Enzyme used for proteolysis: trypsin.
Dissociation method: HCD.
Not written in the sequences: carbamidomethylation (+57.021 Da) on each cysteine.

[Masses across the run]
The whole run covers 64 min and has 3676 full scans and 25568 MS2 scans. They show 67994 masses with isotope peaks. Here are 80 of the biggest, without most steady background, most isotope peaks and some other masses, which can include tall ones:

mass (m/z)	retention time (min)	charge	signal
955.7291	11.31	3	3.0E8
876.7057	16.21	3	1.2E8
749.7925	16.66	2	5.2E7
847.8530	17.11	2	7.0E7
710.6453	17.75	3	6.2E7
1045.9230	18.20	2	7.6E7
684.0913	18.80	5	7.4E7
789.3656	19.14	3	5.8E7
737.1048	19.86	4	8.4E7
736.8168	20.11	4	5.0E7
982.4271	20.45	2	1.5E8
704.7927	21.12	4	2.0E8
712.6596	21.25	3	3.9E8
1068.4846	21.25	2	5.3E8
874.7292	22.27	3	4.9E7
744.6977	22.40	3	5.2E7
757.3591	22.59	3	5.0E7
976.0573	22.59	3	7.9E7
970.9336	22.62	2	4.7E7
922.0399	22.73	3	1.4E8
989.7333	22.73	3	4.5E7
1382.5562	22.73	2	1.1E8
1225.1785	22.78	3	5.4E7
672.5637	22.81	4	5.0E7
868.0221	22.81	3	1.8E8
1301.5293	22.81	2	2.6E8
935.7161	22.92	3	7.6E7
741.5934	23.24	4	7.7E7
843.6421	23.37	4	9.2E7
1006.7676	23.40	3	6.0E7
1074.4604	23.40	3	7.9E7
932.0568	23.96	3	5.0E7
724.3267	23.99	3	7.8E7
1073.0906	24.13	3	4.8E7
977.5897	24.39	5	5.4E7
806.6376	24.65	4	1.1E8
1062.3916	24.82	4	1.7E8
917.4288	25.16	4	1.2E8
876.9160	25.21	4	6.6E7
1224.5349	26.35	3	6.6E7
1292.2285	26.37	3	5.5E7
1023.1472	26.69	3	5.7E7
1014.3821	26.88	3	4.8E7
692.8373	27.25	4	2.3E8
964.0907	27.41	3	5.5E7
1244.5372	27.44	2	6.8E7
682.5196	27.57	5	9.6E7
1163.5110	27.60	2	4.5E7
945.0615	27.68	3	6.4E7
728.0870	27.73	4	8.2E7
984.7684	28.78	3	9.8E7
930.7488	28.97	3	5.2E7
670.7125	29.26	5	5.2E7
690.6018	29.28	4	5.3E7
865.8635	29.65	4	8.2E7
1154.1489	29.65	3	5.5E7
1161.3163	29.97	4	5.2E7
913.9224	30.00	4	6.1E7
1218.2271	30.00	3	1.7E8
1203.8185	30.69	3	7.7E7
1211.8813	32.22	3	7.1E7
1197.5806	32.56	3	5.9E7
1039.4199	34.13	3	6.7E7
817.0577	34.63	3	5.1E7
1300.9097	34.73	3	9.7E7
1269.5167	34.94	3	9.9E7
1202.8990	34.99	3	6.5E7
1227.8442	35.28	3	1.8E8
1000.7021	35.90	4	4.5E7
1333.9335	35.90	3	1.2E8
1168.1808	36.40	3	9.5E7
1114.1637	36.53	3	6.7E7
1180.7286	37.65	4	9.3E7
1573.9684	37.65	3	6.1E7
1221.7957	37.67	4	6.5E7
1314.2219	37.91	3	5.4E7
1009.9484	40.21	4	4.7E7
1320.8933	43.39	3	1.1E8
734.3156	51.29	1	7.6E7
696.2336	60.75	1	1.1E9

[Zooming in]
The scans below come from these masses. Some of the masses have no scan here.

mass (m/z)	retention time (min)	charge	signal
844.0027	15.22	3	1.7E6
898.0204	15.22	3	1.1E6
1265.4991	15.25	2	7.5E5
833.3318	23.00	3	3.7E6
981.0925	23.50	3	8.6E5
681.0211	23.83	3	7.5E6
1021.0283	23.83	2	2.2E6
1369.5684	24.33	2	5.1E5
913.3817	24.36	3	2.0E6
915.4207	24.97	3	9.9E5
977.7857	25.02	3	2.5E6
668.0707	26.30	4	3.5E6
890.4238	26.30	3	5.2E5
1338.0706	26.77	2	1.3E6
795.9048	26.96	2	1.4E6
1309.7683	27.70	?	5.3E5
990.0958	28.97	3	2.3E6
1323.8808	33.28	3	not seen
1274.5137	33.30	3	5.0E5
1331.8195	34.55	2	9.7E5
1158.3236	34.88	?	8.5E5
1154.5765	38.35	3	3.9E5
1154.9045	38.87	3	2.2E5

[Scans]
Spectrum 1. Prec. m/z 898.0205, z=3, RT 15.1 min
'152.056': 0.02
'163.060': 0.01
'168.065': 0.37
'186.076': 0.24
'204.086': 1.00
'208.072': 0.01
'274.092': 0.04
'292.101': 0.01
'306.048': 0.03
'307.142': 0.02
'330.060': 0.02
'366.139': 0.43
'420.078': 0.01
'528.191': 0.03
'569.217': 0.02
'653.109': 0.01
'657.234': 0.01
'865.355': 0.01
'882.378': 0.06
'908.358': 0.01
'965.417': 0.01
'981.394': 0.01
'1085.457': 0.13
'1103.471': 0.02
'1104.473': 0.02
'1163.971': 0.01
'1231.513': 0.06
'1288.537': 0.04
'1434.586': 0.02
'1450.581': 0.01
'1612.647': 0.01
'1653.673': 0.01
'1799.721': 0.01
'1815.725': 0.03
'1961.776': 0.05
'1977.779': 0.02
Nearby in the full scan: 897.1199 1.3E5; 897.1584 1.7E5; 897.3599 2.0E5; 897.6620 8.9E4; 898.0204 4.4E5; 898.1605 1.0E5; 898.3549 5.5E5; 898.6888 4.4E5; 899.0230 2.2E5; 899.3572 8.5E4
Peptide: no peptide assigned

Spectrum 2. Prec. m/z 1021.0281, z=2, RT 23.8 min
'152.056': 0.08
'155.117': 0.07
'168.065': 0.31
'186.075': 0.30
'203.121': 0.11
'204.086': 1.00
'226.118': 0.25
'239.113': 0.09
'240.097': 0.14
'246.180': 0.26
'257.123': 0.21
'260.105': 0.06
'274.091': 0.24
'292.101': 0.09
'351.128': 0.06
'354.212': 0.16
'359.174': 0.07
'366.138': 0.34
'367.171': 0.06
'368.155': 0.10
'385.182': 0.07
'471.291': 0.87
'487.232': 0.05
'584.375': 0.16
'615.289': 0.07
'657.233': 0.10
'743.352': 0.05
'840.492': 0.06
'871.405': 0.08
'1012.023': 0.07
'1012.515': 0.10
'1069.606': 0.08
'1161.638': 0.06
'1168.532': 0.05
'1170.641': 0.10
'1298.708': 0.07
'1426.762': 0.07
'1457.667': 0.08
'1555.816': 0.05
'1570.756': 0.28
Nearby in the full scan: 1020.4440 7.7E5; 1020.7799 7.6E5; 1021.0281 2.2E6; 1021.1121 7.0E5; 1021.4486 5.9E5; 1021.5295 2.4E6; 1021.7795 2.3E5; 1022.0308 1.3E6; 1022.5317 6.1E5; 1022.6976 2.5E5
Peptide: VMQQQQQTTQQQLPQKV
ID confidence: firm, 99%
Lower-ranked matches: none found
Annotation:
| m/z | ion |
|---|---|
| 471.291 | y4 |
| 1570.756 | b13 |
| 246.180 | y2 |
| 226.118 | int(PQ) |
| 257.123 | int(QQ) |
| 354.212 | int(PQK) |
| 584.375 | y5 |
| 203.121 | a2 |
| 1170.641 | y10 |
| 1012.515 | p-NH3²⁺ |
| 1069.606 | y9 |
| 1457.667 | b12 |
| 871.405 | b7 |
| 615.289 | b5 |
| 1298.708 | y11 |
| 1012.023 | p-H2O²⁺ |
| 1426.762 | y12 |
| 359.174 | b3 |
| 385.182 | int(QQQ) |
| 260.105 | int(MQ) |
| 840.492 | y7 |
| 487.232 | b4 |
| 743.352 | b6 |

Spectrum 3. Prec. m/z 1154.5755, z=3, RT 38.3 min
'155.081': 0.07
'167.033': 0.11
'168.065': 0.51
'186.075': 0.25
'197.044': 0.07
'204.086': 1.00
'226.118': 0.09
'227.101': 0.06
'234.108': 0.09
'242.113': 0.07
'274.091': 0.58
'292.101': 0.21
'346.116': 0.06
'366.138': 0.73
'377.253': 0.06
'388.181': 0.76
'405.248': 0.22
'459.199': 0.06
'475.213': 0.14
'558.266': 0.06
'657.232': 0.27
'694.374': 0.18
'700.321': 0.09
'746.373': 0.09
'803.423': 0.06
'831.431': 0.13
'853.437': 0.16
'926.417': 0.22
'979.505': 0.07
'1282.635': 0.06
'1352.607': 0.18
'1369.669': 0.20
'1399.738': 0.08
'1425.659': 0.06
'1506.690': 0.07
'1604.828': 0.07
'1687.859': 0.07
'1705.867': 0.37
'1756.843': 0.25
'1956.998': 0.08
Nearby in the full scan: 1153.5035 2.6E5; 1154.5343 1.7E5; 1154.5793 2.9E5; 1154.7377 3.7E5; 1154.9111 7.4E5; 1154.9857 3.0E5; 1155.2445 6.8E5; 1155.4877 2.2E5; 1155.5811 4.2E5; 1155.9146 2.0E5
Peptide: SPEPLGLPQSQSAQALTPPPIPNGSAPEGPASPGSQ
ID confidence: good, 90%
Lower-ranked matches: none found
Annotation:
| m/z | ion |
|---|---|
| 388.181 | y4 |
| 1705.867 | b17 |
| 1756.843 | y19 |
| 405.248 | int(PPPI) |
| 926.417 | y10 |
| 694.374 | b7 |
| 1352.607 | y15 |
| 475.213 | y5 |
| 700.321 | y8 |
| 234.108 | y2 |
| 226.118 | int(GPA) |
| 242.113 | int(SPG) |
| 1687.859 | b17-H2O |
| 1604.828 | b16 |

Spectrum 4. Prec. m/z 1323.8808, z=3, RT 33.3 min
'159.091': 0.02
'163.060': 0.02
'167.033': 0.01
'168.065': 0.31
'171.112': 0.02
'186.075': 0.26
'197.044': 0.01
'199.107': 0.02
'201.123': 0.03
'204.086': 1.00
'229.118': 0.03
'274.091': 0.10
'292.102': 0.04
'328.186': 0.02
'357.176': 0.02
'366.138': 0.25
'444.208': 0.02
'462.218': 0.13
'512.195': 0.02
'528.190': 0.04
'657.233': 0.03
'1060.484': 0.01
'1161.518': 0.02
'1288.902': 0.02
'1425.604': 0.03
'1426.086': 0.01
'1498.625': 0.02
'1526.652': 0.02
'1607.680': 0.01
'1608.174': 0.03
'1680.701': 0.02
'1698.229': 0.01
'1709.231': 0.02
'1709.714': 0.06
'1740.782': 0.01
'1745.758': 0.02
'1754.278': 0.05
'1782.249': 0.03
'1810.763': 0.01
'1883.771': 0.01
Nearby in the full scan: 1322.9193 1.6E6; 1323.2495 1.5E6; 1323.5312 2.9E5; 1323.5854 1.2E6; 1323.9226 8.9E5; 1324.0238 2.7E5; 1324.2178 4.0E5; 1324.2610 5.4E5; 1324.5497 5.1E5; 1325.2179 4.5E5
Peptide: no peptide assigned

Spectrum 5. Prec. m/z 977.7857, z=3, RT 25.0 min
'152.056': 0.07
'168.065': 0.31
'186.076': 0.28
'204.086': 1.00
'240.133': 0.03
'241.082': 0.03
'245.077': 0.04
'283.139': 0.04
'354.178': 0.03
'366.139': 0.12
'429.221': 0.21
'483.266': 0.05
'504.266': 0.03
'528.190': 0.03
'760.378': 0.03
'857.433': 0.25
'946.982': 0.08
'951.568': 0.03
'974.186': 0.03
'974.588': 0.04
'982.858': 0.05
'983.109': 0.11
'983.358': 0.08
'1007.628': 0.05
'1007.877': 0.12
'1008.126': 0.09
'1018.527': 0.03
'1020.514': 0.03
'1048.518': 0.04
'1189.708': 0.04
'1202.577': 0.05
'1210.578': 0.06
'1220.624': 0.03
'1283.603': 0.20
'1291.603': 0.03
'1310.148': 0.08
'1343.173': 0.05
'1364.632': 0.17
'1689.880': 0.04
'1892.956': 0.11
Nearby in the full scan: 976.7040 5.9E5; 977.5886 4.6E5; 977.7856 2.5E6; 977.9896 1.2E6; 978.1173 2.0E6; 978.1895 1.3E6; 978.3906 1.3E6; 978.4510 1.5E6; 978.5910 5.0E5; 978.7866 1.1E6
Peptide: LEN[+1241.4545]ITTGTYTIHAQK
ID confidence: good, 90%
Lower-ranked matches: none found
Annotation:
| m/z | ion |
|---|---|
| 204.086 | ox HexNAc |
| 168.065 | ox HexNAc-2H2O |
| 186.076 | ox HexNAc-H2O |
| 366.139 | ox HexHexNAc |
| 1892.956 | Y1 |
| 946.982 | Y1²⁺ |
| 1210.578 | Y4²⁺ |
| 483.266 | y4 |
| 1689.880 | Y0 |
| 1048.518 | Y2²⁺ |
| 1291.603 | Y5²⁺ |
| 528.190 | ox Hex2HexNAc |
| 1220.624 | y11 |
| 1018.527 | y9 |

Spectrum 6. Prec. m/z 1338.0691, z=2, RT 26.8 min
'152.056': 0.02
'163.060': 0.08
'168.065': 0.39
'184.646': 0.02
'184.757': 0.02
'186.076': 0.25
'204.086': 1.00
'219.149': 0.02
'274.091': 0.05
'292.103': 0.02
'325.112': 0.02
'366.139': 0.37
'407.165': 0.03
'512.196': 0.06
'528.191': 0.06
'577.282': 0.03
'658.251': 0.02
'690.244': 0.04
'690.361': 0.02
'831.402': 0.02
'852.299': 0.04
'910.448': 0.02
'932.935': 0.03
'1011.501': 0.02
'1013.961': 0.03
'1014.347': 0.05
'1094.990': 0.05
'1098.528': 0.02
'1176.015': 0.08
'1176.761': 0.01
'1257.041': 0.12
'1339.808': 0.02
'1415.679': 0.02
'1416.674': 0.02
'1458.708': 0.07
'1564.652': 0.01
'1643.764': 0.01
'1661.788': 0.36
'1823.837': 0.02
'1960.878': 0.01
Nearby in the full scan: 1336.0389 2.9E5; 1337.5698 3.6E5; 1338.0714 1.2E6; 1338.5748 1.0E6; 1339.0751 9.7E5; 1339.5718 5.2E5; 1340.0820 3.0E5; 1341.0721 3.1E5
Peptide: FVNSTGYLTEAEK with an N-glycan of about 1216 Da, composition not settled
ID confidence: good, 90%
Lower-ranked matches: none found
Annotation:
| m/z | ion |
|---|---|
| 204.086 | ox HexNAc |
| 168.065 | ox HexNAc-2H2O |
| 366.139 | ox HexHexNAc |
| 1661.788 | Y1 |
| 186.076 | ox HexNAc-H2O |
| 1176.015 | Y5²⁺ |
| 1458.708 | Y0 |
| 528.191 | ox Hex2HexNAc |
| 1094.990 | Y4²⁺ |
| 932.935 | Y2²⁺ |
| 577.282 | y5 |
| 1013.961 | Y3²⁺ |
| 910.448 | y8 |
| 831.402 | Y1²⁺ |
| 690.361 | y6 |
| 1011.501 | y9 |
| 1098.528 | y10 |
| 219.149 | a2 |

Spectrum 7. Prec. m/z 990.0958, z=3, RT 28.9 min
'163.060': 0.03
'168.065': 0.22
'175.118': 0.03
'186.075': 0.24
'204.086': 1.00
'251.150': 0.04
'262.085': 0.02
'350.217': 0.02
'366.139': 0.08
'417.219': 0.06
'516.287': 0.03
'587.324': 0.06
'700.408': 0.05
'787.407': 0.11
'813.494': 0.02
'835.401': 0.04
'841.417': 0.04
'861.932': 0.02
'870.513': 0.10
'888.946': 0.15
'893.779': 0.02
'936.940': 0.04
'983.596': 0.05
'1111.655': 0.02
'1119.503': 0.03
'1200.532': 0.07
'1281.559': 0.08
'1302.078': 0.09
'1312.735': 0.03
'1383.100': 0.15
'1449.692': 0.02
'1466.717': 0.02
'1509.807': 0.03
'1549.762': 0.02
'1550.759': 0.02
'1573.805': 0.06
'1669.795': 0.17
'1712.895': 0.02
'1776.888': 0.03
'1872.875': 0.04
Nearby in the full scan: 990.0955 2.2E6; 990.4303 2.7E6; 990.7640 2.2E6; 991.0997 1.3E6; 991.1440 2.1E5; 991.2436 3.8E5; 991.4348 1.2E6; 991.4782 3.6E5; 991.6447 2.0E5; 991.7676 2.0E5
Peptide: LHVTLYN[+1501.5553]CSFGR
ID confidence: good, 90%
Lower-ranked matches: none found
Annotation:
| m/z | ion |
|---|---|
| 204.086 | ox HexNAc |
| 186.075 | ox HexNAc-H2O |
| 168.065 | ox HexNAc-2H2O |
| 1669.795 | Y1 |
| 366.139 | ox HexHexNAc |
| 835.401 | Y1²⁺ |
| 251.150 | b2 |
| 936.940 | Y2²⁺ |
| 1872.875 | Y2 |
| 175.118 | y1 |
| 1466.717 | Y0 |
| 350.217 | b3 |

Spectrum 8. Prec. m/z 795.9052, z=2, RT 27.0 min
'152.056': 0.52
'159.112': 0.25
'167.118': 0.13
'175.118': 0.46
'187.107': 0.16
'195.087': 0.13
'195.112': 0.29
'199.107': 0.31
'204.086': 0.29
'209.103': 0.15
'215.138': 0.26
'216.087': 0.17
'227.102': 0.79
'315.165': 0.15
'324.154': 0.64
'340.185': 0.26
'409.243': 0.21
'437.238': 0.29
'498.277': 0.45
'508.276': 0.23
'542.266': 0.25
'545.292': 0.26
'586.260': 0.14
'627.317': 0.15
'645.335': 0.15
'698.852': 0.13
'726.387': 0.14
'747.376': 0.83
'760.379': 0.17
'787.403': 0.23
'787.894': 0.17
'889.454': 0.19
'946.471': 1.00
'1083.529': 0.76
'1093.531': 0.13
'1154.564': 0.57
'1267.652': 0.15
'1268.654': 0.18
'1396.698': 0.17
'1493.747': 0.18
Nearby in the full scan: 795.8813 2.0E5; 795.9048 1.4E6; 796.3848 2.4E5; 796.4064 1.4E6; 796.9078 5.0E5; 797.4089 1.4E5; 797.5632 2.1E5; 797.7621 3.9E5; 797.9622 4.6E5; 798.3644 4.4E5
Peptide: PPEIAHGYVEHSVR
ID confidence: firm, 99%
Lower-ranked matches: none found
Annotation:
| m/z | ion |
|---|---|
| 946.471 | y8 |
| 747.376 | y13²⁺ |
| 227.102 | int(PE) |
| 1083.529 | y9 |
| 324.154 | b3 |
| 1154.564 | y10 |
| 175.118 | y1 |
| 498.277 | y4 |
| 199.107 | int(PE-CO) |
| 437.238 | b4 |
| 195.112 | b2 |
| 340.185 | int(PEI) |
| 542.266 | y9²⁺ |
| 159.112 | int(SV-CO) |
| 508.276 | b5 |
| 409.243 | a4 |
| 889.454 | y7 |
| 1268.654 | y11 M+1 |
| 1493.747 | y13 |
| 1396.698 | y12 |
| 187.107 | int(SV) |
| 627.317 | y5 |
| 645.335 | b6 |
| 1267.652 | y11 |
| 209.103 | int(AH) |
| 726.387 | y6 |
| 195.087 | int(HG) |
| 698.852 | y12²⁺ |
| 167.118 | a2 |
| 1093.531 | b10 |

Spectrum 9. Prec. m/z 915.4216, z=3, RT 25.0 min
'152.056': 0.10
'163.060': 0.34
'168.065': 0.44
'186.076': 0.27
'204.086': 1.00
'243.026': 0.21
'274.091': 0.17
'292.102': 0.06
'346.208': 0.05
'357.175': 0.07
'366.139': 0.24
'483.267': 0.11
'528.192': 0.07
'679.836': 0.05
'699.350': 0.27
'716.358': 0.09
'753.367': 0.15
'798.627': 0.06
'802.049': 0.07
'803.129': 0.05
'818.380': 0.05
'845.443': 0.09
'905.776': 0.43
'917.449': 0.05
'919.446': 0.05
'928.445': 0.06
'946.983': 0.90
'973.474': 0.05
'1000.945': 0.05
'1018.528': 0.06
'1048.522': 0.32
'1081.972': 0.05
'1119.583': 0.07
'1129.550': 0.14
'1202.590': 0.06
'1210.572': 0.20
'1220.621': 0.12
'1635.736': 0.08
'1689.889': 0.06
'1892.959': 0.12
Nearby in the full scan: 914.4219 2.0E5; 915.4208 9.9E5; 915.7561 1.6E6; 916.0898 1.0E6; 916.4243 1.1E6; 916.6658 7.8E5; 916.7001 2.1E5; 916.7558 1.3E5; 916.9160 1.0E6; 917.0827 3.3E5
Peptide: LENITTGTYTIHAQK plus an N-glycan near 1054 Da; its composition is open
ID confidence: good, 90%
Lower-ranked matches: none found
Annotation:
| m/z | ion |
|---|---|
| 204.086 | ox HexNAc |
| 946.983 | Y1²⁺ |
| 168.065 | ox HexNAc-2H2O |
| 1048.522 | Y2²⁺ |
| 699.350 | b13-H2O²⁺ |
| 186.076 | ox HexNAc-H2O |
| 366.139 | ox HexHexNAc |
| 1210.572 | Y4²⁺ |
| 753.367 | Y3³⁺ |
| 1129.550 | Y3²⁺ |
| 1220.621 | y11 |
| 1892.959 | Y1 |
| 483.267 | y4 |
| 845.443 | Y0²⁺ |
| 1119.583 | y10 |
| 357.175 | b3 |
| 528.192 | ox Hex2HexNAc |
| 1018.528 | y9 |
| 1689.889 | Y0 |
| 346.208 | y3 |

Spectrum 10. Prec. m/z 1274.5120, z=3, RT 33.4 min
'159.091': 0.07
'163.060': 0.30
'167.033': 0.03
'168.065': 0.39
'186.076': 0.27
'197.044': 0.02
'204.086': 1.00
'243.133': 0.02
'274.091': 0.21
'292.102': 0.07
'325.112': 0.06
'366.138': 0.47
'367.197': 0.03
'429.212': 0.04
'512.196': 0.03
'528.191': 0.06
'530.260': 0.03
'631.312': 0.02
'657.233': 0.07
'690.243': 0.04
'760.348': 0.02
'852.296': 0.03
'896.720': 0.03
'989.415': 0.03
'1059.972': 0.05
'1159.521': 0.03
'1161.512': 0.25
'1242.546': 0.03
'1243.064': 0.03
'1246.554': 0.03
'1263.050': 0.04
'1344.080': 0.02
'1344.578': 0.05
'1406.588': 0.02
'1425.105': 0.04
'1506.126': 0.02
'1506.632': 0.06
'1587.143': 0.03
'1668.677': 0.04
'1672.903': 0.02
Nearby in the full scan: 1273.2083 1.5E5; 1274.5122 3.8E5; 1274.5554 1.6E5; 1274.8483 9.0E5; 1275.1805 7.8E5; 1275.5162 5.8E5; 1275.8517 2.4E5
Peptide: LEWLGNCSGLNDETYGYK carrying about 1703 Da of N-glycan of unsettled composition
ID confidence: good, 90%
Lower-ranked matches: none found
Annotation:
| m/z | ion |
|---|---|
| 204.086 | ox HexNAc |
| 366.138 | ox HexHexNAc |
| 168.065 | ox HexNAc-2H2O |
| 186.076 | ox HexNAc-H2O |
| 1161.512 | Y1²⁺ |
| 159.091 | immonium W |
| 528.191 | ox Hex2HexNAc |
| 1506.632 | Y5²⁺ M+1 |
| 1344.578 | Y3²⁺ M+1 |
| 1059.972 | Y0²⁺ |
| 1263.050 | Y2²⁺ |
| 1425.105 | Y4²⁺ |
| 429.212 | b3 |
| 367.197 | y3 |
| 1246.554 | y11 |
| 530.260 | y4 |
| 989.415 | y8 |
| 1159.521 | y10 |
| 1344.080 | Y3²⁺ |
| 1506.126 | Y5²⁺ |
| 1406.588 | y12 |
| 631.312 | y5 |
| 243.133 | b2 |
| 760.348 | y6 |

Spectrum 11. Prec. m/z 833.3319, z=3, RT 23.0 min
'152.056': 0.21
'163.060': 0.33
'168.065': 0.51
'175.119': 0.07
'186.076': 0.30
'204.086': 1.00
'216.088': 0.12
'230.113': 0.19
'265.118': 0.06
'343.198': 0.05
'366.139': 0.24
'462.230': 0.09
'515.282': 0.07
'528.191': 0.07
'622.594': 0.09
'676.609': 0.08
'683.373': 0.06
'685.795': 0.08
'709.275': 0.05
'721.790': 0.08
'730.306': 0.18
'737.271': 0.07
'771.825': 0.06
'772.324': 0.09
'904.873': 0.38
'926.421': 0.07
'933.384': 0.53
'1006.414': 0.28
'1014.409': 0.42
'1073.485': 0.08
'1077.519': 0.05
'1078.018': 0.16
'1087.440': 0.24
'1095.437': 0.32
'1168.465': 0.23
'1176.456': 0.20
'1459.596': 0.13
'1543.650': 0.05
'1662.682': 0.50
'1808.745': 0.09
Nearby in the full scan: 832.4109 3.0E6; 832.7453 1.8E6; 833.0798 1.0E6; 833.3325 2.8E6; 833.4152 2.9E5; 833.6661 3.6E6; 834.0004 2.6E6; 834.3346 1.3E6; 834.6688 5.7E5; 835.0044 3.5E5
Peptide: YECHFFN[+1038.3751]GTER
ID confidence: good, 90%
Lower-ranked matches: none found
Annotation:
| m/z | ion |
|---|---|
| 204.086 | ox HexNAc |
| 933.384 | Y2²⁺ |
| 168.065 | ox HexNAc-2H2O |
| 1662.682 | Y1 |
| 1014.409 | Y3²⁺ |
| 904.873 | Y1+Fuc²⁺ |
| 1095.437 | Y4²⁺ |
| 186.076 | ox HexNAc-H2O |
| 1006.414 | Y2+Fuc²⁺ |
| 366.139 | ox HexHexNAc |
| 1176.456 | Y5²⁺ |
| 730.306 | Y0²⁺ |
| 1459.596 | Y0 |
| 622.594 | Y2³⁺ |
| 1808.745 | Y1+Fuc |
| 462.230 | y4 |
| 676.609 | Y3³⁺ |
| 737.271 | b5 |
| 175.119 | y1 |
| 528.191 | ox Hex2HexNAc |
| 265.118 | a2 |
| 709.275 | a5 |

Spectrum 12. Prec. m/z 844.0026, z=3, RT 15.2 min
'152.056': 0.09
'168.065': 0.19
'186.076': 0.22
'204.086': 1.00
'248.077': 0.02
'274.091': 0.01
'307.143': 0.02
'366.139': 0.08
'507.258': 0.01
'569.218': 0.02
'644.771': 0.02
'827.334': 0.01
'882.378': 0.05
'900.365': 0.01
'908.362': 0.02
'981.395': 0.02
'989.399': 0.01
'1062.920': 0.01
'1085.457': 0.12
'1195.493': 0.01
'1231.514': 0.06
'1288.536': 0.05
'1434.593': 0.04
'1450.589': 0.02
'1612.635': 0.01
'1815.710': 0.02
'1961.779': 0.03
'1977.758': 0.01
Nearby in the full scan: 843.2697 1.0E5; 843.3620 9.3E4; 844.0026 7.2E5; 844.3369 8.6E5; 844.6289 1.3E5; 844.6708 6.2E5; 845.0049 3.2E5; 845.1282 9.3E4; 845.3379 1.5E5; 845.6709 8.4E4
Peptide: CN[+1647.6132]TSLCK
ID confidence: good, 90%
Lower-ranked matches: none found
Annotation:
| m/z | ion |
|---|---|
| 204.086 | ox HexNAc |
| 186.076 | ox HexNAc-H2O |
| 168.065 | ox HexNAc-2H2O |
| 1085.457 | Y1 |
| 366.139 | ox HexHexNAc |
| 1231.514 | Y1+Fuc |
| 882.378 | Y0 |
| 1288.536 | Y2 |
| 1434.593 | Y2+Fuc |
| 1450.589 | Y3 |
| 307.143 | y2 |
| 644.771 | Y2²⁺ |
| 1612.635 | Y4 |
| 507.258 | y4 |

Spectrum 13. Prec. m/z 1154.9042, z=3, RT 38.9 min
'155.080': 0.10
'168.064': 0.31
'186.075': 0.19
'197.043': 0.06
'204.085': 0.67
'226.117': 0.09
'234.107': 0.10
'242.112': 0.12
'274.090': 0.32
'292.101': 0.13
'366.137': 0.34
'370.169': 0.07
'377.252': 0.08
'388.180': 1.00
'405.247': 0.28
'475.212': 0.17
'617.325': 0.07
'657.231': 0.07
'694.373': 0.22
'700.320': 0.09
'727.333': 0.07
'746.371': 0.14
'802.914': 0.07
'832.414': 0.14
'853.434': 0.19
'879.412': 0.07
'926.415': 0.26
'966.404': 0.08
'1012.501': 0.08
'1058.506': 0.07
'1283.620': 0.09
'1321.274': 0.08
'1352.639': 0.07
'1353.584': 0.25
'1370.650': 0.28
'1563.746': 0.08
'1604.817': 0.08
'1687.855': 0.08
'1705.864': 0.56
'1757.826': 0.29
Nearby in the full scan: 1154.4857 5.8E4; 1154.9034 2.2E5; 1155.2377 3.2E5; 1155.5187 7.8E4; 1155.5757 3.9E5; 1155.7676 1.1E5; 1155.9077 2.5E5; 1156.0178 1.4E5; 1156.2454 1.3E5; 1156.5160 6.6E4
Compared with scan 3, this peptide measures about 0.99 Da heavier. The peaks in common include scan 3's b7, b16, b17, y2, y4, y5, y8 and y10. Moved by the same mass: that scan's y15 to 1353.584, y19 to 1757.826.
Peptide: SPEPLGLPQSQSAQALTPPPIPN[+0.9840]GSAPEGPASPGSQ
ID confidence: fair, 80%
Lower-ranked matches: none found
Annotation:
| m/z | ion |
|---|---|
| 388.180 | y4 |
| 1705.864 | b17 |
| 1757.826 | y19 |
| 405.247 | int(PPPI) |
| 926.415 | y10 |
| 1353.584 | y15 |
| 694.373 | b7 |
| 475.212 | y5 |
| 242.112 | int(SPG) |
| 234.107 | y2 |
| 155.080 | int(GP) |
| 700.320 | y8 |
| 226.117 | int(PQ) |
| 1687.855 | b17-H2O |
| 1604.817 | b16 |
| 617.325 | int(PPPIPN[+0.9840]) |
| 370.169 | y4-H2O |

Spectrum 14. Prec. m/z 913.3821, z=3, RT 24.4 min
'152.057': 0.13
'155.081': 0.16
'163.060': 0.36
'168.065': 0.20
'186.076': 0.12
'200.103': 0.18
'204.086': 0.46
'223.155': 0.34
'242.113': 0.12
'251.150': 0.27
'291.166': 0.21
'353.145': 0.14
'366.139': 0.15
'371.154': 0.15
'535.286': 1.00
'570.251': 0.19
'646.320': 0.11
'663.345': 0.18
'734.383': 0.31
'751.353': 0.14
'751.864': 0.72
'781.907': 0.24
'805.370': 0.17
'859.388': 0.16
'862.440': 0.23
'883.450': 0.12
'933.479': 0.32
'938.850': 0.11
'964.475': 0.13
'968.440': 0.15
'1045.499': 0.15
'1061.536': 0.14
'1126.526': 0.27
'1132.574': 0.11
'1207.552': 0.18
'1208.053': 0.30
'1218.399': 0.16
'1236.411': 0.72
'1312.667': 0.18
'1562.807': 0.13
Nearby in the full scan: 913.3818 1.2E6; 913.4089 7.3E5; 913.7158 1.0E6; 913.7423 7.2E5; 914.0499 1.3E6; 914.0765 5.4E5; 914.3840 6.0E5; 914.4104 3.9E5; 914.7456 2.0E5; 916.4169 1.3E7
Peptide: SGDSDQTDEDGEPGSEAQAQAQPFGSK
ID confidence: good, 90%
Lower-ranked matches: none found
Annotation:
| m/z | ion |
|---|---|
| 535.286 | y5 |
| 1236.411 | b12 |
| 751.864 | y15²⁺ |
| 933.479 | y9 |
| 734.383 | y7 |
| 862.440 | y8 |
| 291.166 | y3 |
| 570.251 | int(PGSEAQ) |
| 200.103 | int(AQ) |
| 663.345 | y6 |
| 1218.399 | b12-H2O |
| 155.081 | int(PG) |
| 371.154 | int(EPGS) |
| 1061.536 | y10 |
| 242.113 | int(PGS) |
| 646.320 | y6-NH3 |
| 1132.574 | y11 |

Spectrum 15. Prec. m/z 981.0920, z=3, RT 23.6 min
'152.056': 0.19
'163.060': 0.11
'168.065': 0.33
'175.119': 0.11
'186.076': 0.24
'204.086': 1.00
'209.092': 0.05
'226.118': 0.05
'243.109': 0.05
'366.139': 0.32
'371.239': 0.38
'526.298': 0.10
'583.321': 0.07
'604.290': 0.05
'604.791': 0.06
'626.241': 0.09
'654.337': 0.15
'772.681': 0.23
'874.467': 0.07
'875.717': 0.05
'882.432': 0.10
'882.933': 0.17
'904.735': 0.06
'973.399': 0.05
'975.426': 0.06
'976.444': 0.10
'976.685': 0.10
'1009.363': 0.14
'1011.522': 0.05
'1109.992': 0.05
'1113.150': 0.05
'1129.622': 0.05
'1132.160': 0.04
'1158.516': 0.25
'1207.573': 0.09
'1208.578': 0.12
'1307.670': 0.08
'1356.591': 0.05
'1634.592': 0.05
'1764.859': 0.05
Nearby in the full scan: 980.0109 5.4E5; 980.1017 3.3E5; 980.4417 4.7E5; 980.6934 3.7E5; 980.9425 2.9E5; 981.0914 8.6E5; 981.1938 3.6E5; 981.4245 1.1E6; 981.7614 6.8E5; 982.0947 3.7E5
Peptide: [-17.0265]-QPSSQDPPDASHCEDPQAHTVTSDPVR
ID confidence: good, 90%
Lower-ranked matches: none found
Annotation:
| m/z | ion |
|---|---|
| 371.239 | y3 |
| 1158.516 | y21²⁺ |
| 654.337 | y12²⁺ |
| 175.119 | y1 |
| 626.241 | b6 |
| 1307.670 | y12 |
| 874.467 | y8 |
| 975.426 | p-NH3³⁺ |
| 209.092 | b2 |
| 1011.522 | y9 |
| 1634.592 | b15 |
| 1109.992 | y20²⁺ |

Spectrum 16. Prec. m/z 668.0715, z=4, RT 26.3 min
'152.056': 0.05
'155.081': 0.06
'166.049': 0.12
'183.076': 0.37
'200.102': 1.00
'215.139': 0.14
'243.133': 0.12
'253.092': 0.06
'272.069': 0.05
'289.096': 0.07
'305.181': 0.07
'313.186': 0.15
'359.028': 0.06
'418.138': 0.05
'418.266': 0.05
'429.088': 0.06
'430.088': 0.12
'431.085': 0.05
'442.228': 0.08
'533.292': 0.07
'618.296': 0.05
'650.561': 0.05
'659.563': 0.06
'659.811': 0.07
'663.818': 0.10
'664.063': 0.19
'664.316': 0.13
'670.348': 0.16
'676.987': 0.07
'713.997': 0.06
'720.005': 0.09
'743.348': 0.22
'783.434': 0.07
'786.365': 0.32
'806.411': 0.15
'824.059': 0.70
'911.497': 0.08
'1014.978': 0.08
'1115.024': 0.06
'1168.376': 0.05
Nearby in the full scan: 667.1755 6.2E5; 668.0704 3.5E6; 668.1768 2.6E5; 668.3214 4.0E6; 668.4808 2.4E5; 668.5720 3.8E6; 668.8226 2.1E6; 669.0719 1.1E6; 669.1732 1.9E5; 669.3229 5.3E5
Peptide: AQLEAQCQEPCKDTVQIHDITGK
ID confidence: firm, 99%
Lower-ranked matches: none found
Annotation:
| m/z | ion |
|---|---|
| 200.102 | b2 |
| 824.059 | y21³⁺ |
| 183.076 | b2-NH3 |
| 786.365 | y20³⁺ |
| 743.348 | y19³⁺ |
| 664.063 | p-NH3⁴⁺ M+1 |
| 670.348 | y6 |
| 806.411 | y14²⁺ |
| 313.186 | b3 |
| 215.139 | int(IT) |
| 664.316 | p-NH3⁴⁺ M+2 |
| 243.133 | int(LE) |
| 663.818 | p-NH3⁴⁺ |
| 911.497 | y8 |
| 442.228 | b4 |
| 1014.978 | y17²⁺ |
| 676.987 | y17³⁺ |
| 783.434 | y7 |
| 305.181 | y3 |
| 289.096 | int(QC) |
| 533.292 | y5 |
| 253.092 | int(HD) |
| 418.138 | int(CQE) |
| 618.296 | y21⁴⁺ |
| 418.266 | y4 |

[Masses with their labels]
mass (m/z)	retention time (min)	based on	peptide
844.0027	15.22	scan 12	CN[+1647.6132]TSLCK
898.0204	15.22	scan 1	unassigned
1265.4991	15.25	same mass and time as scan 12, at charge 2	CN[+1647.6132]TSLCK
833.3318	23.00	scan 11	YECHFFN[+1038.3751]GTER
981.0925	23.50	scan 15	[-17.0265]-QPSSQDPPDASHCEDPQAHTVTSDPVR
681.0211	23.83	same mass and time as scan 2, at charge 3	VMQQQQQTTQQQLPQKV
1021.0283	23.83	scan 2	VMQQQQQTTQQQLPQKV
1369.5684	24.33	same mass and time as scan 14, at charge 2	SGDSDQTDEDGEPGSEAQAQAQPFGSK
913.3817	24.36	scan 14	SGDSDQTDEDGEPGSEAQAQAQPFGSK
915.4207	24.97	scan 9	LENITTGTYTIHAQK, glycosylated (about 1054 Da of glycan, composition uncertain)
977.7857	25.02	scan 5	LEN[+1241.4545]ITTGTYTIHAQK
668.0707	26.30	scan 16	AQLEAQCQEPCKDTVQIHDITGK
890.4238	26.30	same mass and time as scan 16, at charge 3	AQLEAQCQEPCKDTVQIHDITGK
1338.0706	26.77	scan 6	FVNSTGYLTEAEK plus an N-glycan near 1216 Da; its composition is open
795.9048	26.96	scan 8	PPEIAHGYVEHSVR
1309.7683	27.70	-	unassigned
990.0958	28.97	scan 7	LHVTLYN[+1501.5553]CSFGR
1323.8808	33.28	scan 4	unassigned
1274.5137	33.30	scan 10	LEWLGNCSGLNDETYGYK plus an N-glycan near 1703 Da; its composition is open
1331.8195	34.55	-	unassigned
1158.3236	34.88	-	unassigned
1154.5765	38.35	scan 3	SPEPLGLPQSQSAQALTPPPIPNGSAPEGPASPGSQ
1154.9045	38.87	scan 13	SPEPLGLPQSQSAQALTPPPIPN[+0.9840]GSAPEGPASPGSQ (uncertain)